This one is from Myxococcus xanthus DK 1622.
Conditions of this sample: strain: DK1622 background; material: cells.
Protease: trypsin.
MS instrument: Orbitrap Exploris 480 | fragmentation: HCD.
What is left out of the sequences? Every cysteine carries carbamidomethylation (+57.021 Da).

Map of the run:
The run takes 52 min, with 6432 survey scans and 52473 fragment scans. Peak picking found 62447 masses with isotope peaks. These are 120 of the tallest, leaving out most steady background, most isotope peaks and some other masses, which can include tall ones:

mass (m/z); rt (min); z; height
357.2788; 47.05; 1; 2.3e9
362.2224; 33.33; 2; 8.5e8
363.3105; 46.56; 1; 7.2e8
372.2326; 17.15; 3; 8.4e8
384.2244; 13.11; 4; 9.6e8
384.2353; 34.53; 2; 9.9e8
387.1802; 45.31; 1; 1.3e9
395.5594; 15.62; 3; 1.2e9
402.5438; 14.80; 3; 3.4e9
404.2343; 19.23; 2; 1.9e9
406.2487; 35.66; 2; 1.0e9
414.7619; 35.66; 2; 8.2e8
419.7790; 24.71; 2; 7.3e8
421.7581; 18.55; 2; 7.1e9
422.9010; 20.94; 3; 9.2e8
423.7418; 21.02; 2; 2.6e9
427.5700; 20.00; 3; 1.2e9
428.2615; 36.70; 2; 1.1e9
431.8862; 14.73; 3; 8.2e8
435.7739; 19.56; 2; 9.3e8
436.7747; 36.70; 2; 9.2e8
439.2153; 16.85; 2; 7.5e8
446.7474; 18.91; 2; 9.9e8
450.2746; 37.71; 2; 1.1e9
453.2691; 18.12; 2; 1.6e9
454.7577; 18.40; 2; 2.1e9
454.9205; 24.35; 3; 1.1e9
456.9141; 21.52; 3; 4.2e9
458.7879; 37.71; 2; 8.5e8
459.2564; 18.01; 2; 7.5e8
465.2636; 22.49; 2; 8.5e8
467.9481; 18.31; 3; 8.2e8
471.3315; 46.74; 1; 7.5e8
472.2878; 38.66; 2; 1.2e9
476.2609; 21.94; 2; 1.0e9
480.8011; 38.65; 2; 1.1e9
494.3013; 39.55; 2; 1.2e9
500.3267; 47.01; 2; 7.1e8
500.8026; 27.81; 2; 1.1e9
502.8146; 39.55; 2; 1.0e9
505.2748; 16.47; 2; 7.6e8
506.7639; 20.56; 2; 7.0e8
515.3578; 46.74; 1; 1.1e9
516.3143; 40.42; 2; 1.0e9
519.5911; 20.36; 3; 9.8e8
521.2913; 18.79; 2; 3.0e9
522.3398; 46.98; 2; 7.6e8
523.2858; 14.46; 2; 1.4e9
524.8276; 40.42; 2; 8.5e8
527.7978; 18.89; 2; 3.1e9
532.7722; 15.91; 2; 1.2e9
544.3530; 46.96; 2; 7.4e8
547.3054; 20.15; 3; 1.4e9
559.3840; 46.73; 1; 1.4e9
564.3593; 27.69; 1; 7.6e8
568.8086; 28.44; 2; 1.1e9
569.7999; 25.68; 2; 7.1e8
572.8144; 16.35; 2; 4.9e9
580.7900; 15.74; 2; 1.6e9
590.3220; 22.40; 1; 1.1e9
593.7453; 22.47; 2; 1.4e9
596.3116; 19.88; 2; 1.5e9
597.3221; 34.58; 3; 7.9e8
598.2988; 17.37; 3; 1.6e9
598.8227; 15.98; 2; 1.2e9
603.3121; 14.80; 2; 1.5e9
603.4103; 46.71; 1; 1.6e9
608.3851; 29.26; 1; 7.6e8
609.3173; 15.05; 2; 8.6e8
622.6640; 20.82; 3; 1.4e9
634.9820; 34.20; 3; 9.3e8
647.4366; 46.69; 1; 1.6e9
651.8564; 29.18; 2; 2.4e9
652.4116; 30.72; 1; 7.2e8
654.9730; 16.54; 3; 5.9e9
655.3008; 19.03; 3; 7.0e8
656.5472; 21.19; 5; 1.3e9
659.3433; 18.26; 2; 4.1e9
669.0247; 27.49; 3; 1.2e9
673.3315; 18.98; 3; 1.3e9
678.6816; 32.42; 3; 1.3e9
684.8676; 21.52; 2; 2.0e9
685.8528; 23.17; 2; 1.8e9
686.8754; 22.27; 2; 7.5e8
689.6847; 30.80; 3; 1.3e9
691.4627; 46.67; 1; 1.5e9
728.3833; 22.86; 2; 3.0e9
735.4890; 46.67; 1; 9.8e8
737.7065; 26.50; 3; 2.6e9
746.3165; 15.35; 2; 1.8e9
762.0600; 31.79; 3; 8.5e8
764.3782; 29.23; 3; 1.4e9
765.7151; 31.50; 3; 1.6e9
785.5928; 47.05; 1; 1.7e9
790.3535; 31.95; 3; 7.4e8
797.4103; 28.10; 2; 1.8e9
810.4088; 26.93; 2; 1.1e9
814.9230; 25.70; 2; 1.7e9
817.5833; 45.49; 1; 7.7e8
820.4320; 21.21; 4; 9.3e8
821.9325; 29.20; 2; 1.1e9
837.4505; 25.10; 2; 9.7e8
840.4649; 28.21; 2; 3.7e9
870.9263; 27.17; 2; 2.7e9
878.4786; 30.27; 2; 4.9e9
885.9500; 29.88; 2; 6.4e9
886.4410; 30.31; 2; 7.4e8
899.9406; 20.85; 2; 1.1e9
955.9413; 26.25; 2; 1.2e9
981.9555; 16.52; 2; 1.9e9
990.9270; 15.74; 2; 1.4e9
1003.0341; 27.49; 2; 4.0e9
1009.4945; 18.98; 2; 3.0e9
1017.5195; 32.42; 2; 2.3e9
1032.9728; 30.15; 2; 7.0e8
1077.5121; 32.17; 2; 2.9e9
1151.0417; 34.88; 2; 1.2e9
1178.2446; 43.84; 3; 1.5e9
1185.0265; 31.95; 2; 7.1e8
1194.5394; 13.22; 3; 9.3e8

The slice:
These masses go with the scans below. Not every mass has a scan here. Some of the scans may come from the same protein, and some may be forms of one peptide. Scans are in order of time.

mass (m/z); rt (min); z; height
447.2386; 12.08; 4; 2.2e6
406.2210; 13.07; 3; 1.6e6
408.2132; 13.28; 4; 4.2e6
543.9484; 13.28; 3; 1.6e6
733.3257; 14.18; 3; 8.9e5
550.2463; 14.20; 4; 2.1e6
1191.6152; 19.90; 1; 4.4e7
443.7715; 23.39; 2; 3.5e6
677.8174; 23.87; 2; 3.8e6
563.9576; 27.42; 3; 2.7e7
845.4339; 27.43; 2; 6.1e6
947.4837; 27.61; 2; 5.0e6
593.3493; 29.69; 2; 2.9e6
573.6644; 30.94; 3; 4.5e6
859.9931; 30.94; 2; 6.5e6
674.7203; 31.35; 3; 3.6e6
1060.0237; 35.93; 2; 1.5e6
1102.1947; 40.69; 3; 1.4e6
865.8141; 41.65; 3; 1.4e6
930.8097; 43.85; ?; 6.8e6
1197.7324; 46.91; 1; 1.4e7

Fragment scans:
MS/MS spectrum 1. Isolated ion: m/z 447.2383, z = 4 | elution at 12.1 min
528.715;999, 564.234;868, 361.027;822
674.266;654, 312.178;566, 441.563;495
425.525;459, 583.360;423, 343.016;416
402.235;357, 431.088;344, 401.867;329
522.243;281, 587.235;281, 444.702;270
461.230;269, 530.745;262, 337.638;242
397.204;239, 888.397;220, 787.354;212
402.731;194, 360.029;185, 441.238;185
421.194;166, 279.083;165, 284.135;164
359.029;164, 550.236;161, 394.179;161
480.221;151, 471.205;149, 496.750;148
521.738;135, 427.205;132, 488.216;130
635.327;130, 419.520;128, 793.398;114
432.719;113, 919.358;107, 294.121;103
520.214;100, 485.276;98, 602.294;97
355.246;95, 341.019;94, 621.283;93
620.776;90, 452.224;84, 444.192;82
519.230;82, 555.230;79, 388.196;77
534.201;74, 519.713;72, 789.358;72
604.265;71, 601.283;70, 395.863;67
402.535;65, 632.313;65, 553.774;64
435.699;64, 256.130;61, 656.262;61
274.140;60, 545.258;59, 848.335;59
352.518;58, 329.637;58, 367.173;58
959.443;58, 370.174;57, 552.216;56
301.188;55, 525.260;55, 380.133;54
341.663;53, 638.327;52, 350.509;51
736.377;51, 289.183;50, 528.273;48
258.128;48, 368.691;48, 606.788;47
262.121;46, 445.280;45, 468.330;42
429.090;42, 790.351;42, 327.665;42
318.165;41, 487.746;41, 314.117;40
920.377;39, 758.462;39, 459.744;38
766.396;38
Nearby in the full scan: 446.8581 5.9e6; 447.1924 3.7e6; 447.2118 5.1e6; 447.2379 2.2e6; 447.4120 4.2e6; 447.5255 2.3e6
Peptide call: RVVIDPGHGGHDTGAIGK (0.90)
Fragment annotation: 350.509 is y11^3; 355.246 is b3; 401.867 is y13^3; 445.280 is y5; 468.330 is b4; 525.260 is y11^2; 528.273 is b16^3; 545.258 is y12-NH3^2; 553.774 is y12^2; 583.360 is b5; 602.294 is y13^2
Likely co-fragmented peptide: MM[Oxidation]TATLSCDHR (3+), giving 279.083 is b2; 312.178 is y2; 380.133 is b3; 427.205 is y3; 552.216 is b5; 587.235 is y4; 674.266 is y5; 787.354 is y6; 888.397 is y7; 959.443 is y8

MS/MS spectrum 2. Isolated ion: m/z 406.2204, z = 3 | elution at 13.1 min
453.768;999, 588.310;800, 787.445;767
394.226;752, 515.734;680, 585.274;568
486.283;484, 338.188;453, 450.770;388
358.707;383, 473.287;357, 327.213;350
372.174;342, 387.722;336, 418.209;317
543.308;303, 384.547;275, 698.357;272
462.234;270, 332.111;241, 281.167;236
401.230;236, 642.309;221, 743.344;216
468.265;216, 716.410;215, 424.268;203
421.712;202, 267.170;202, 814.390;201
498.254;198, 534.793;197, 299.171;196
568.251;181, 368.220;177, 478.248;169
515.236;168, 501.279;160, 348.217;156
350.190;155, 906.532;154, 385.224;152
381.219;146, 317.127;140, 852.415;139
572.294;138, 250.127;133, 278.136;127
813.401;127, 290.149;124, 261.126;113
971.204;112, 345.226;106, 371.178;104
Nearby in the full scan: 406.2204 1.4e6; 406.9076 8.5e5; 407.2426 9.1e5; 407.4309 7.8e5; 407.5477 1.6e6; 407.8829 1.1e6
Peptide call: MNAIAKDQIGR (0.99)
Fragment annotation: 299.171 is internal-NAI; 317.127 is b3; 327.213 is y3-H2O; 345.226 is y3; 350.190 is y6-NH3^2; 358.707 is y6^2; 385.224 is y7-H2O^2; 394.226 is y7^2; 450.770 is y8^2; 473.287 is y4; 486.283 is y9^2; 534.793 is y10-NH3^2; 543.308 is y10^2; 588.310 is y5; 716.410 is y6; 787.445 is y7

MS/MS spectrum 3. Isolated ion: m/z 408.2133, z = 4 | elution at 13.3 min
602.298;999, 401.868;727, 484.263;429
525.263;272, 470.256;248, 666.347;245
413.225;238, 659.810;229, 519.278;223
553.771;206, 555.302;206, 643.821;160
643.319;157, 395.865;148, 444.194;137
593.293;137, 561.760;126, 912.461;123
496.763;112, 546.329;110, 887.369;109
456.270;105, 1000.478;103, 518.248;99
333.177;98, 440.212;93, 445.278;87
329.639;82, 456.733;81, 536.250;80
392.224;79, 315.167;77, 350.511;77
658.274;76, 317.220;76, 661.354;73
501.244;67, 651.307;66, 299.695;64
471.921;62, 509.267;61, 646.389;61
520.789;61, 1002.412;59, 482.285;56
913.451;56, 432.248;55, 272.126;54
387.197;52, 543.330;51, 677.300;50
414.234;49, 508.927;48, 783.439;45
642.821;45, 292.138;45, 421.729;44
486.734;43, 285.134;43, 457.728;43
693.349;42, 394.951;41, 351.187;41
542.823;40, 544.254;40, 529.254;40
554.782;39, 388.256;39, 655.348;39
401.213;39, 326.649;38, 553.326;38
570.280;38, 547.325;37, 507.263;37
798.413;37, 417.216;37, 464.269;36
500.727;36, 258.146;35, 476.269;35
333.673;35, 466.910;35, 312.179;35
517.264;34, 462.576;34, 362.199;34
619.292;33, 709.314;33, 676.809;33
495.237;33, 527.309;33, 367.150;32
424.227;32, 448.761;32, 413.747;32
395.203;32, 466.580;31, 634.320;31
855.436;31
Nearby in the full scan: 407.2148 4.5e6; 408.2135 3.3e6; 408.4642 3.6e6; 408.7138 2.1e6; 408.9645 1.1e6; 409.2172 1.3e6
Relative to scan 1, this peptide measures about 156.10 Da lighter. Shared peaks include scan 1's y5, y11^2, y11^3, y12^2, y13^2 and y13^3.
Peptide call: VVIDPGHGGHDTGAIGK (0.99)
Fragment annotation: 317.220 is y3; 350.511 is y11^3; 388.256 is y4; 395.865 is b12^3; 401.868 is y13^3; 440.212 is y14^3; 445.278 is y5; 456.733 is y10^2; 525.263 is y11^2; 546.329 is y6; 553.771 is y12^2; 593.293 is b12^2; 602.298 is y13^2; 651.307 is y14-NH3^2; 659.810 is y14^2; 661.354 is y7; 798.413 is y8; 855.436 is y9; 912.461 is y10

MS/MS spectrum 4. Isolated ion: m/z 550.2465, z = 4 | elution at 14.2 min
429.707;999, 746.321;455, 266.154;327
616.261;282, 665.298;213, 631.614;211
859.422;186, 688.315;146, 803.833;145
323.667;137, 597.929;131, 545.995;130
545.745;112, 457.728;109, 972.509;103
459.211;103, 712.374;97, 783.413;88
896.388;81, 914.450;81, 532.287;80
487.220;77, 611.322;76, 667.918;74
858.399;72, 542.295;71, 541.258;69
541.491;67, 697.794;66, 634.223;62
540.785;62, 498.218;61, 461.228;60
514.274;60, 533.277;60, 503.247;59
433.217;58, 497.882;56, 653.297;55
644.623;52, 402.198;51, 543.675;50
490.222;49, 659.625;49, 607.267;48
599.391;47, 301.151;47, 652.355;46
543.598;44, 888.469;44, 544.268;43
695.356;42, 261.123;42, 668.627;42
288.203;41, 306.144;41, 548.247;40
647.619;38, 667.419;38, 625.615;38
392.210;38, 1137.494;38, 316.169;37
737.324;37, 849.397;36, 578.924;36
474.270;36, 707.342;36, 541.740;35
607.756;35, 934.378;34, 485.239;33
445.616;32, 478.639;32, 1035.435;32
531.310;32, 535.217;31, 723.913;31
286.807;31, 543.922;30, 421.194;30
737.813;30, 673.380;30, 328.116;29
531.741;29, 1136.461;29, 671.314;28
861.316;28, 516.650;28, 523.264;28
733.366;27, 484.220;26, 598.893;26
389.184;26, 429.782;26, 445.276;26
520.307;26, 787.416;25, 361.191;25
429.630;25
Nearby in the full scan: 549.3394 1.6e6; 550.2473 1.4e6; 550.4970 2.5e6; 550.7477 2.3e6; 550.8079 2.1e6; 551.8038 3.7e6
Peptide call: GFTTGKDPYEEDPDDARER (0.99)
Fragment annotation: 261.123 is internal-PY; 266.154 is y4^2; 286.807 is y7^3; 301.151 is internal-GKD; 306.144 is b3; 323.667 is y5^2; 328.116 is internal-DPD; 389.184 is b4-H2O; 402.198 is internal-TGKD; 421.194 is y7-NH3^2; 429.707 is y7^2; 487.220 is y8^2; 497.882 is y12^3; 498.218 is y12^3+i; 514.274 is y4-NH3; 545.745 is precursor-H2O^4; 545.995 is precursor-NH3^4; 578.924 is y14^3; 597.929 is y15^3; 607.756 is y10-NH3^2; 616.261 is y10^2; 631.614 is y16^3; 665.298 is y17^3; 697.794 is y11^2; 707.342 is b7; 737.324 is y12-H2O^2; 737.813 is y12-NH3^2; 746.321 is y12^2; 803.833 is y13^2; 858.399 is y7; 896.388 is y15^2

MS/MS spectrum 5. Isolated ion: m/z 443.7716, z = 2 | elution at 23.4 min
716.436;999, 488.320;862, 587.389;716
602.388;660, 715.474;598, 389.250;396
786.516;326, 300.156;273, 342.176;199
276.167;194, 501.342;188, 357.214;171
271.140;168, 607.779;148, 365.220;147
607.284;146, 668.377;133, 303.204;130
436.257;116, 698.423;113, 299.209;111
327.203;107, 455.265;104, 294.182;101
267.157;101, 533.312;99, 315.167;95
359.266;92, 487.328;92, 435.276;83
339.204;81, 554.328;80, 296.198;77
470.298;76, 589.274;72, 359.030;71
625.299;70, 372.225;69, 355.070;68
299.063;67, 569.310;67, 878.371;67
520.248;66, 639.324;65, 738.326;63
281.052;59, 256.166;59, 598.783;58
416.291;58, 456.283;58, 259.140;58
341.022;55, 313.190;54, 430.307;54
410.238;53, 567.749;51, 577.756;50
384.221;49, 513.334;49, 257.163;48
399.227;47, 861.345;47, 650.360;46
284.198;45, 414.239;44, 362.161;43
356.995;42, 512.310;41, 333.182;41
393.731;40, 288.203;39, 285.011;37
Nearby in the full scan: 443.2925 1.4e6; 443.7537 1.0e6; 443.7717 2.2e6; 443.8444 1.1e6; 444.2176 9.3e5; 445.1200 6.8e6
Peptide call: GLEVVLTR (0.99)
Fragment annotation: 259.140 is y2-NH3; 276.167 is y2; 300.156 is b3; 372.225 is y3-NH3; 389.250 is y3; 399.227 is b4; 488.320 is y4; 587.389 is y5; 698.423 is y6-H2O; 716.436 is y6
Likely co-fragmented peptide: QRDESFDKYIALGVK (4+), giving 303.204 is y3; 416.291 is y4; 487.328 is y5; 878.371 is b7

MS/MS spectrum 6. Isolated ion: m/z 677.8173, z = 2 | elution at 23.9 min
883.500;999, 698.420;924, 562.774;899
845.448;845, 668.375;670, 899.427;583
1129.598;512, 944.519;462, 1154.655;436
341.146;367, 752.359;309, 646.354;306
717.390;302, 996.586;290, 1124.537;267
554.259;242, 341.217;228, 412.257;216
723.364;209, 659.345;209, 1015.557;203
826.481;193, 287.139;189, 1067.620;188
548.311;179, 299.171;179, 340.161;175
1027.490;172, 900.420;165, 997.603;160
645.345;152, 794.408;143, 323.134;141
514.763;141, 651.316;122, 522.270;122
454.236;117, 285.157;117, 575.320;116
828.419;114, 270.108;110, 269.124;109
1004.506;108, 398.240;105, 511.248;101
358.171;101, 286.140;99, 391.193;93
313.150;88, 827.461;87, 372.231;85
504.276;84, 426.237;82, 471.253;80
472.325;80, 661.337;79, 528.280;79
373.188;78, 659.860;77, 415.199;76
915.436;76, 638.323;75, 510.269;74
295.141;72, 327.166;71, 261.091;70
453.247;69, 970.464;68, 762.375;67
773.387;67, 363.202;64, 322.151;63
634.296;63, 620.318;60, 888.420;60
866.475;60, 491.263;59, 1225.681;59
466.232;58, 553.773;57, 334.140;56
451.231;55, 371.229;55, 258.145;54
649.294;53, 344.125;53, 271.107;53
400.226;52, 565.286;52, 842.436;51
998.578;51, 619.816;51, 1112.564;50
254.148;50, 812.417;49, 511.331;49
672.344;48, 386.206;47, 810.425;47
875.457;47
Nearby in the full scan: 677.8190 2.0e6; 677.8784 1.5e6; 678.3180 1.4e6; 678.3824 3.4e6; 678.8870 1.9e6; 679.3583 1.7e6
Peptide call: ETPQFTEAFER (0.99)
Fragment annotation: 287.139 is y2-NH3; 451.231 is y3; 522.270 is y4; 553.773 is y9-H2O^2; 554.259 is y9-NH3^2; 562.774 is y9^2; 651.316 is y5; 752.359 is y6; 899.427 is y7; 1027.490 is y8; 1124.537 is y9

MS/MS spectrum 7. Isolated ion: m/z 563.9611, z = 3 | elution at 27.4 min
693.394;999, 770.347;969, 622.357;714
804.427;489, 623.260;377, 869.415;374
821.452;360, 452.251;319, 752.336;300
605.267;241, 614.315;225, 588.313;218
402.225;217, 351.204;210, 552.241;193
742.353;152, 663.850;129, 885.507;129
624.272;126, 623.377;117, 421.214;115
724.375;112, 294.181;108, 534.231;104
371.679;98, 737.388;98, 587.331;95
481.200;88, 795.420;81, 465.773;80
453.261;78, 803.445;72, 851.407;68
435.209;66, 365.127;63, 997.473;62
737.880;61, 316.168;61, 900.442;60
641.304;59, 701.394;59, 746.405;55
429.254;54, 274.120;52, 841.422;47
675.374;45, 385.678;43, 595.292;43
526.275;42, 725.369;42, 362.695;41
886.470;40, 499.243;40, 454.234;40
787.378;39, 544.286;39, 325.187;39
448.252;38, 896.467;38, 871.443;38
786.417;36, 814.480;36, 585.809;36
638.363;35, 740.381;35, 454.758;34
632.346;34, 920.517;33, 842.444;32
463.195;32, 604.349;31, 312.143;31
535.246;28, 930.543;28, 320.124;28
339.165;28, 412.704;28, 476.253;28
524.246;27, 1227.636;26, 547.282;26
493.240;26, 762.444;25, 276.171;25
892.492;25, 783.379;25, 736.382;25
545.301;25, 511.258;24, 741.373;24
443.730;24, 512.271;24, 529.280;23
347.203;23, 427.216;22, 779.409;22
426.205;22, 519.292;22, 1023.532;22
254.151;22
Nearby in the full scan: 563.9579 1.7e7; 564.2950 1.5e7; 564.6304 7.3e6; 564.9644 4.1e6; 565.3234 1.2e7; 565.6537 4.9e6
Peptide call: EDVHAAFVQAGLTGFK (0.90)
Fragment annotation: 276.171 is y2-H2O; 294.181 is y2; 312.143 is b6^2; 347.203 is y7^2; 351.204 is y3; 385.678 is b7^2; 402.225 is y8-H2O^2; 426.205 is b8-H2O^2; 435.209 is b8^2; 452.251 is y4; 463.195 is b4-H2O; 481.200 is b4; 499.243 is b9^2; 524.246 is a5; 534.231 is b5-H2O; 552.241 is b5; 604.349 is y6-H2O; 605.267 is b6-H2O; 622.357 is y6; 693.394 is y7; 742.353 is a7; 752.336 is b7-H2O; 770.347 is b7; 803.445 is y8-H2O; 804.427 is y8-NH3; 821.452 is y8; 841.422 is a8; 851.407 is b8-H2O; 869.415 is b8; 920.517 is y9; 997.473 is b9

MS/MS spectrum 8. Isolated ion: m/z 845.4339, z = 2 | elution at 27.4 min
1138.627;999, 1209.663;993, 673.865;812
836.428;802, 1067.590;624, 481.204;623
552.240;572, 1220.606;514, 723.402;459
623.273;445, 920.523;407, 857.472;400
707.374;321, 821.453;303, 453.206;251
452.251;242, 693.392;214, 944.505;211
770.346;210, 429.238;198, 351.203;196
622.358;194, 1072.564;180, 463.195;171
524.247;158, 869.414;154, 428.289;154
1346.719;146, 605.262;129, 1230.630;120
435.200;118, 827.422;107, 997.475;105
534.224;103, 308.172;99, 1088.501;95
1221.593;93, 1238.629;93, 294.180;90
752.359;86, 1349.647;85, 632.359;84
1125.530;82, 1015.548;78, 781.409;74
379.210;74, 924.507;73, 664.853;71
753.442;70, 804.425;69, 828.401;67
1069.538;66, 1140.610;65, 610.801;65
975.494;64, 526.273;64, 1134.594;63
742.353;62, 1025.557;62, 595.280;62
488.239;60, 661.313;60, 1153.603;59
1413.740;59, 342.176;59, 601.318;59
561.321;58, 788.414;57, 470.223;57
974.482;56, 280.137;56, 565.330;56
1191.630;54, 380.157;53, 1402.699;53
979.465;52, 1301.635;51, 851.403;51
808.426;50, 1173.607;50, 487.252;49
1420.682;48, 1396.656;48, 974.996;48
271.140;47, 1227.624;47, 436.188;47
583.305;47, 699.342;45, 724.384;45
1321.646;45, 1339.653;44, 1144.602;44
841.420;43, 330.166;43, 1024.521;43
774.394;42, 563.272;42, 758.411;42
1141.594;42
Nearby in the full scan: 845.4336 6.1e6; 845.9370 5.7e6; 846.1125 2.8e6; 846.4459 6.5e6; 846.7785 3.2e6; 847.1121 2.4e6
The same neutral mass as scan 7, at another charge and at about the same time. Shared peaks include scan 7's b9, y2, y3, y4, y6, y7, y8 and y9.
Peptide call: EDVHAAFVQAGLTGFK (0.99)
Fragment annotation: 294.180 is y2; 308.172 is internal-VHA; 351.203 is y3; 379.210 is internal-VHAA; 452.251 is y4; 463.195 is b4-H2O; 481.204 is b4; 524.247 is a5; 534.224 is b5-H2O; 552.240 is b5; 563.272 is b11^2; 565.330 is y5; 595.280 is a6; 605.262 is b6-H2O; 610.801 is b12-H2O^2; 622.358 is y6; 623.273 is b6; 664.853 is y13-H2O^2; 673.865 is y13^2; 693.392 is y7; 723.402 is y14^2; 742.353 is a7; 770.346 is b7; 804.425 is y8-NH3; 821.453 is y8; 836.428 is precursor-H2O^2; 841.420 is a8; 851.403 is b8-H2O; 869.414 is b8; 920.523 is y9; 979.465 is b9-H2O; 997.475 is b9; 1067.590 is y10; 1125.530 is b11; 1138.627 is y11; 1209.663 is y12; 1220.606 is b12-H2O; 1221.593 is b12-NH3; 1238.629 is b12; 1321.646 is b13-H2O; 1339.653 is b13; 1346.719 is y13

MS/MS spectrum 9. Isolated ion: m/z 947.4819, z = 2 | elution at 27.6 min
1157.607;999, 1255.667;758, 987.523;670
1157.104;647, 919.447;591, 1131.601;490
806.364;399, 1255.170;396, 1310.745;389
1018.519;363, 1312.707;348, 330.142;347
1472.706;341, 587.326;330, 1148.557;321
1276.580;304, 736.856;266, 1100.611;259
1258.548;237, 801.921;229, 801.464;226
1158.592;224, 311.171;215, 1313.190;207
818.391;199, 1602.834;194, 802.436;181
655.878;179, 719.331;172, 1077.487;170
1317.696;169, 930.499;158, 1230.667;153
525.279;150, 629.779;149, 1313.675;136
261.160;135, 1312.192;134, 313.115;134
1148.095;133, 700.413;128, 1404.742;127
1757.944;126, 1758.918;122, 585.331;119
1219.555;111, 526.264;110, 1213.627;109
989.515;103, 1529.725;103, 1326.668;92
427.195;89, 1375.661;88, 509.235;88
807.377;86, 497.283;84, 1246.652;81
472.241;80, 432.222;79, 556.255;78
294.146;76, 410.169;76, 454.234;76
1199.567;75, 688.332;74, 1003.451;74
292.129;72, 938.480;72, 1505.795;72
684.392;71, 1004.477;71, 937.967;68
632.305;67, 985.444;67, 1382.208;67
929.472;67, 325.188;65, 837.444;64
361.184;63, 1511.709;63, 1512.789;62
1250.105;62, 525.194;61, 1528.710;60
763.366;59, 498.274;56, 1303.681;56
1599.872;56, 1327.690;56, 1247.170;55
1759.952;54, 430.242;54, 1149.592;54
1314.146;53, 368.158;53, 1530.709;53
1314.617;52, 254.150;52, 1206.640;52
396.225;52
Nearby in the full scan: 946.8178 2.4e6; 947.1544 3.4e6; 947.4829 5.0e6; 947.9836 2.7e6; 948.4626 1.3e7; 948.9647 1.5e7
Peptide call: GYAPTSSVLVLSSAEAGER (0.99)
Fragment annotation: 292.129 is b3; 361.184 is y3; 432.222 is y4; 472.241 is internal-PTSSV; 632.305 is y6; 719.331 is y7; 763.366 is b8; 801.921 is y16^2; 806.364 is y8; 837.444 is y17^2; 919.447 is y9; 938.480 is precursor-H2O^2; 1018.519 is y10; 1131.601 is y11; 1157.607 is b12-H2O; 1213.627 is y12-NH3; 1230.667 is y12; 1317.696 is y13; 1404.742 is y14; 1505.795 is y15; 1602.834 is y16
Likely co-fragmented peptide: SQNPVPSYAHGTSTTPLLGETIGQNLR (3+), giving 330.142 is b3; 427.195 is b4; 526.264 is b5; 587.326 is y5; 700.413 is y6; 801.464 is y7; 930.499 is y8; 987.523 is y9; 1100.611 is y10; 1310.745 is y12; 1528.710 is b15; 1599.872 is y15; 1757.944 is y17

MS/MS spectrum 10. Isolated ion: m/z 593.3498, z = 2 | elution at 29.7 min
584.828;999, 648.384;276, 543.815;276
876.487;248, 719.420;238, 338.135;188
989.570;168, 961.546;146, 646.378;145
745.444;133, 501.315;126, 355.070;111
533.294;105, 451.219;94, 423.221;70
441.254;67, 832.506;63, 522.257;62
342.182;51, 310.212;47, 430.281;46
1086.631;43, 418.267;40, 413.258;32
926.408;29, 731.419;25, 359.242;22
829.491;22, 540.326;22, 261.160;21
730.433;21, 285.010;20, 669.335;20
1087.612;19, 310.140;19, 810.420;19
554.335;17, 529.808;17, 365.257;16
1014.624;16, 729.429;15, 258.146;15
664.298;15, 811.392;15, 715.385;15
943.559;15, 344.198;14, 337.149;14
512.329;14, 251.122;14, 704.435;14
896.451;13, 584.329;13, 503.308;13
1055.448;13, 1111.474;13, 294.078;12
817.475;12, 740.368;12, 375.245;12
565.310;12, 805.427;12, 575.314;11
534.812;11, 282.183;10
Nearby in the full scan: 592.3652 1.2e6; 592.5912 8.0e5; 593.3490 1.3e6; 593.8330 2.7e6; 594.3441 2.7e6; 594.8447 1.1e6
Peptide call: VPLMVIN[Deamidated]GTLK (0.99)
Fragment annotation: 258.146 is y5-H2O^2; 310.212 is b3; 342.182 is internal-PLM; 344.198 is internal-LMV; 413.258 is a4; 418.267 is y4; 441.254 is b4; 512.329 is a5; 533.294 is y5; 534.812 is y10-H2O^2; 540.326 is b5; 543.815 is y10^2; 554.335 is internal-PLMVI; 646.378 is y6; 745.444 is y7; 876.487 is y8; 989.570 is y9; 1086.631 is y10

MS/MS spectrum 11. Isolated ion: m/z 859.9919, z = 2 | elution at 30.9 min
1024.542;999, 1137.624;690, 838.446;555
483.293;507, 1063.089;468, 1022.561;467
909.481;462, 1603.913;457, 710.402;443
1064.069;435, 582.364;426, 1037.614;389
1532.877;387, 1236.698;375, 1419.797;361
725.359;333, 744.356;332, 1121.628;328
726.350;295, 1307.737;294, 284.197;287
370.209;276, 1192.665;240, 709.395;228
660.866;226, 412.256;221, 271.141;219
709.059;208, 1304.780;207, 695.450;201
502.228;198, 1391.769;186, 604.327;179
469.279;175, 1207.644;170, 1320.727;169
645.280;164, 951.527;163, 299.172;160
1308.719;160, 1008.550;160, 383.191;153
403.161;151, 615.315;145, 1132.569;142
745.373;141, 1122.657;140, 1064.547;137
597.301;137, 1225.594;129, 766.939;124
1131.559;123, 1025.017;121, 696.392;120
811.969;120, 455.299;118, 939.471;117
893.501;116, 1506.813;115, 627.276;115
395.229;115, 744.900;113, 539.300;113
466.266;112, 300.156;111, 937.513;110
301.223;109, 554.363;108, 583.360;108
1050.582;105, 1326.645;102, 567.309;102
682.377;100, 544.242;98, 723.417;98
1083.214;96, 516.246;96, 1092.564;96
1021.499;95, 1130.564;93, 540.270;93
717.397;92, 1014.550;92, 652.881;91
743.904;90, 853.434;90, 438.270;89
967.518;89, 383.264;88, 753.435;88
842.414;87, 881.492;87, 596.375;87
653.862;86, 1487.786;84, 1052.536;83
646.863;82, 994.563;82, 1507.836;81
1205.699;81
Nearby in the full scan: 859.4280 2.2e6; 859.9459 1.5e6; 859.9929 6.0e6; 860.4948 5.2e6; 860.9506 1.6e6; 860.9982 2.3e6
Peptide call: LVAQAVLGERPAVDLAP (0.99)
Fragment annotation: 271.141 is internal-AQA; 284.197 is b3; 299.172 is internal-VAQ; 300.156 is internal-LGE; 370.209 is internal-VAQA; 383.191 is internal-PAVD; 395.229 is b4-NH3; 412.256 is b4; 455.299 is a5; 466.266 is b5-NH3; 483.293 is b5; 554.363 is a6; 567.309 is y6-H2O; 582.364 is b6; 652.881 is b13^2; 682.377 is y7; 695.450 is b7; 709.395 is y14-H2O^2; 710.402 is b14^2; 766.939 is b15^2; 967.518 is y9; 1024.542 is y10; 1037.614 is b10; 1137.624 is y11; 1205.699 is b12; 1236.698 is y12; 1304.780 is b13; 1307.737 is y13; 1419.797 is b14; 1506.813 is y15; 1532.877 is b15; 1603.913 is b16

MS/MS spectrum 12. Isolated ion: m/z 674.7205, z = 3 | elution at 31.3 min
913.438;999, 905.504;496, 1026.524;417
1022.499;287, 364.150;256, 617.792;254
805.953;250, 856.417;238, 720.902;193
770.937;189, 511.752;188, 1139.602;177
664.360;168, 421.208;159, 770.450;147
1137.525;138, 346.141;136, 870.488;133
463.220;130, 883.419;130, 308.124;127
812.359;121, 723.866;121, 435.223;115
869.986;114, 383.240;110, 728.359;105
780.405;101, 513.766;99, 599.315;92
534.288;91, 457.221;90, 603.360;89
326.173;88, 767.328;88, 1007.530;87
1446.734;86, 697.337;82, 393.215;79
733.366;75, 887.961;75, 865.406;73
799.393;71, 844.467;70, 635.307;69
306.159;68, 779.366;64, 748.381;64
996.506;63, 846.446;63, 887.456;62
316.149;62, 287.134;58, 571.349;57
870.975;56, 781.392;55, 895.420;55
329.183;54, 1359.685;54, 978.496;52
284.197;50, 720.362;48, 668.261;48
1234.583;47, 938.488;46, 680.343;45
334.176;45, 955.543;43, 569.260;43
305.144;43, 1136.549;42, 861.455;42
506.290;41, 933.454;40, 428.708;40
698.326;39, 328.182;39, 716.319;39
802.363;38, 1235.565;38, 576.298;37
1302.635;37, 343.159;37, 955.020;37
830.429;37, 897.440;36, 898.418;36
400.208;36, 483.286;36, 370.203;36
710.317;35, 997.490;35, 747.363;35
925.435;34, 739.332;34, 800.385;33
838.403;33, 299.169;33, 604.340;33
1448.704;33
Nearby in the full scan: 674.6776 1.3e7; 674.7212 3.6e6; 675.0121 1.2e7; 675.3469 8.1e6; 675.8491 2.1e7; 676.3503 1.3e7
Peptide call: LVAQAVLGERPAVDLAPFR (0.90)
Fragment annotation: 284.197 is b3; 483.286 is b5; 603.360 is y5; 664.360 is y12^2; 720.902 is y13^2; 805.953 is y15^2; 869.986 is y16^2; 870.488 is y8-H2O; 905.504 is y17^2
Likely co-fragmented peptide: FTDVISGYLLGGAETDHVK (3+), giving 364.150 is b3; 383.240 is y3; 463.220 is b4; 599.315 is y5; 728.359 is y6; 799.393 is y7; 856.417 is y8; 883.419 is b8; 913.438 is y9; 996.506 is b9; 1026.524 is y10; 1139.602 is y11; 1359.685 is y13

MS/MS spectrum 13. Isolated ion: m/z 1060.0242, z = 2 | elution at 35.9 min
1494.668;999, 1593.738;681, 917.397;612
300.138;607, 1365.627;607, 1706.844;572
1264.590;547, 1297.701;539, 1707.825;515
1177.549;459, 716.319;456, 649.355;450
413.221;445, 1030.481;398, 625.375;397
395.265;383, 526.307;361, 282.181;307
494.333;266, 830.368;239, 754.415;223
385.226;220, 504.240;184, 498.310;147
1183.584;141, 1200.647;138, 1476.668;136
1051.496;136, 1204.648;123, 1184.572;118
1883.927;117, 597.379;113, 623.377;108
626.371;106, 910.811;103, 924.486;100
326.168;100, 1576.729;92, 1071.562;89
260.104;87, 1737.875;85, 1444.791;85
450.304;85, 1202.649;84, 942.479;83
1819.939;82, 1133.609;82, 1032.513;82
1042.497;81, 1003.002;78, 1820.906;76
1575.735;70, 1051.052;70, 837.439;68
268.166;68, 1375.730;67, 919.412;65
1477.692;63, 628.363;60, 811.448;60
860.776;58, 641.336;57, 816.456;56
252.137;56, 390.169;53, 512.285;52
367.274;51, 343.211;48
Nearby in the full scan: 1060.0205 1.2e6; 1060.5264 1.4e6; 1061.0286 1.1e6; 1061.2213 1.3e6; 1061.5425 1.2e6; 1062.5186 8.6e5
Peptide call: MPAILVETSFLSNPDEEAR (0.99)
Fragment annotation: 282.181 is internal-PAI; 300.138 is b3; 385.226 is a4; 395.265 is internal-PAIL; 413.221 is b4; 494.333 is internal-PAILV; 498.310 is a5; 504.240 is y4; 526.307 is b5; 597.379 is a6; 623.377 is internal-PAILVE; 625.375 is b6; 716.319 is y6; 754.415 is b7; 830.368 is y7; 917.397 is y8; 924.486 is b9-H2O; 1030.481 is y9; 1071.562 is b10-H2O; 1177.549 is y10; 1202.649 is b11; 1264.590 is y11; 1365.627 is y12; 1476.668 is y13-H2O; 1494.668 is y13; 1575.735 is y14-H2O; 1576.729 is y14-NH3; 1593.738 is y14

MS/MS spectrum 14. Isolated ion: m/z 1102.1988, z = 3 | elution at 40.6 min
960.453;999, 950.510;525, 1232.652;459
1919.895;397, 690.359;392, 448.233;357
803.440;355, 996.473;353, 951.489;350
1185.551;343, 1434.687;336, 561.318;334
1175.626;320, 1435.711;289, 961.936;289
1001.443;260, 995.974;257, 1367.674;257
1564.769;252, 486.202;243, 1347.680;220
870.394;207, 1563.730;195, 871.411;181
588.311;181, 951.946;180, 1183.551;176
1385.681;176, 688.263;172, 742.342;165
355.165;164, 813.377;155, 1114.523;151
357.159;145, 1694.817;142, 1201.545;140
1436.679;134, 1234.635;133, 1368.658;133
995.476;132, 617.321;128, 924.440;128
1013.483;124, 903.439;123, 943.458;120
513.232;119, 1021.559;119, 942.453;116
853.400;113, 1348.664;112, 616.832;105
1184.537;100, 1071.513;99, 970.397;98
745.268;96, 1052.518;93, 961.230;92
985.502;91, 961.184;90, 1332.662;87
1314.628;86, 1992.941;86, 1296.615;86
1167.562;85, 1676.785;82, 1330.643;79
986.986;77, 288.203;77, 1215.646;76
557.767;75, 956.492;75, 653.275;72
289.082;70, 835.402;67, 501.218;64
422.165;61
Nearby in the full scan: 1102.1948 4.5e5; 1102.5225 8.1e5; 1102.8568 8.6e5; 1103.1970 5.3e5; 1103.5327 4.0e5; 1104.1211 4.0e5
Peptide call: SIPGAEASSAAAGMLAPQMESDGPGAFLELCLR (0.90)
Fragment annotation: 288.203 is y2; 357.159 is internal-PQM; 448.233 is y3; 486.202 is internal-PQME; 513.232 is internal-PGAEAS; 561.318 is y4; 588.311 is y10^2; 616.832 is y11^2; 688.263 is internal-PQMESD; 690.359 is y5; 803.440 is y6; 853.400 is b10-H2O; 871.411 is b10; 924.440 is b11-H2O; 942.453 is b11; 943.458 is b11+i; 950.510 is y7; 951.946 is y17-NH3^2; 960.453 is y17^2; 986.986 is y18-H2O^2; 995.476 is b12-H2O; 995.974 is y18^2; 996.473 is y18^2+i; 1013.483 is b12; 1021.559 is y8; 1052.518 is y19^2; 1175.626 is y10; 1183.551 is b14-H2O; 1201.545 is b14; 1232.652 is y11; 1296.615 is y25^2; 1314.628 is b15; 1330.643 is y12-NH3; 1347.680 is y12; 1367.674 is b16-H2O; 1385.681 is b16; 1434.687 is y13; 1563.730 is y14; 1676.785 is y15-H2O; 1694.817 is y15; 1919.895 is y17

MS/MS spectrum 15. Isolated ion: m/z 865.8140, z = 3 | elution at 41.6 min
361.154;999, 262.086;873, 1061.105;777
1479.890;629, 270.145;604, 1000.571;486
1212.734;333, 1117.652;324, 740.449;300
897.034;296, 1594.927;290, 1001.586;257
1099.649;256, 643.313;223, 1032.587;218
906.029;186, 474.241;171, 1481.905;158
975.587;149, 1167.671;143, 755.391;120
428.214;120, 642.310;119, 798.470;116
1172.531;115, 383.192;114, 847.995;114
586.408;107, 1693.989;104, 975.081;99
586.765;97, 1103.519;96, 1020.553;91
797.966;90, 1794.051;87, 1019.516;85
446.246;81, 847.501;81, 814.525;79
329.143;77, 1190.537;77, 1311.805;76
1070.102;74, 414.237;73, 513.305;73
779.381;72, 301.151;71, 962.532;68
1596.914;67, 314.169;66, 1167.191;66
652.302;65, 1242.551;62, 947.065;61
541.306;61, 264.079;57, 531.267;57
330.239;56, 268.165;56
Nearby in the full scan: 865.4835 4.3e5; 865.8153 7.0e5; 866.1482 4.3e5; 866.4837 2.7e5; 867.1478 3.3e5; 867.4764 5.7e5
Peptide call: no peptide assigned

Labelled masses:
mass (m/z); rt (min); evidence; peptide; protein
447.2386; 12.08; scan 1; RVVIDPGHGGHDTGAIGK; N-acetylmuramoyl-L-alanine amidase (Q1D5K7)
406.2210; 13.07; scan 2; MNAIAKDQIGR; Immunity MXAN-0049 protein domain-containing protein (Q1DG94)
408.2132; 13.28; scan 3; VVIDPGHGGHDTGAIGK; N-acetylmuramoyl-L-alanine amidase (Q1D5K7)
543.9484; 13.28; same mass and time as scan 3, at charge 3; VVIDPGHGGHDTGAIGK; N-acetylmuramoyl-L-alanine amidase (Q1D5K7)
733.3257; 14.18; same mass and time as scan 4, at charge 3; GFTTGKDPYEEDPDDARER; Conserved domain protein (Q1DG95)
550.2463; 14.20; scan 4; GFTTGKDPYEEDPDDARER; Conserved domain protein (Q1DG95)
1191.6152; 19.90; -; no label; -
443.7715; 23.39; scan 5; GLEVVLTR; N-acetylmuramoyl-L-alanine amidase (Q1D5K7)
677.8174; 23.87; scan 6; ETPQFTEAFER; Conserved domain protein (Q1D5G2)
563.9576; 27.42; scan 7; EDVHAAFVQAGLTGFK; Immunity MXAN-0049 protein domain-containing protein (Q1DG94)
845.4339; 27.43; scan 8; EDVHAAFVQAGLTGFK; Immunity MXAN-0049 protein domain-containing protein (Q1DG94)
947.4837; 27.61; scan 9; GYAPTSSVLVLSSAEAGER; Conserved domain protein (Q1DG95)
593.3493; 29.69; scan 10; VPLMVIN[Deamidated]GTLK; Conserved domain protein (Q1D5G2)
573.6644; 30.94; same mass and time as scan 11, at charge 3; LVAQAVLGERPAVDLAP; thiO
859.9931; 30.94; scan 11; LVAQAVLGERPAVDLAP; thiO
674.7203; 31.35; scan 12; LVAQAVLGERPAVDLAPFR; thiO
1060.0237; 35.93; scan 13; MPAILVETSFLSNPDEEAR; N-acetylmuramoyl-L-alanine amidase (Q1D5K7)
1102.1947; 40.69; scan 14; SIPGAEASSAAAGMLAPQMESDGPGAFLELCLR; thiO
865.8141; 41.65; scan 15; no label; -
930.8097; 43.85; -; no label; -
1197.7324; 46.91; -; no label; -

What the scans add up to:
- Scans 1, 3, 5 and 13: 4 peptides of N-acetylmuramoyl-L-alanine amidase (MXAN_3886, Q1D5K7). These scans cover residues 375-392, 416-423 and 549-567 of its 599 residues.
- Scans 2, 7 and 8: 2 peptides of Immunity MXAN-0049 protein domain-containing protein (MXAN_0046, Q1DG94). These scans cover residues 144-154 and 185-200 of its 212 residues.
- Scans 4 and 9: 2 peptides of Conserved domain protein (MXAN_0045, Q1DG95). These scans cover residues 108-126 and 340-358 of its 376 residues.
- Scans 6 and 10: 2 peptides of Conserved domain protein (MXAN_3931, Q1D5G2). These scans cover residues 223-233 and 245-255 of its 290 residues.
- Scans 11, 12 and 14: 3 peptides of Glycine oxidase ThiO (thiO, Q1D4L7). These scans cover residues 35-67 and 344-362 of its 372 residues.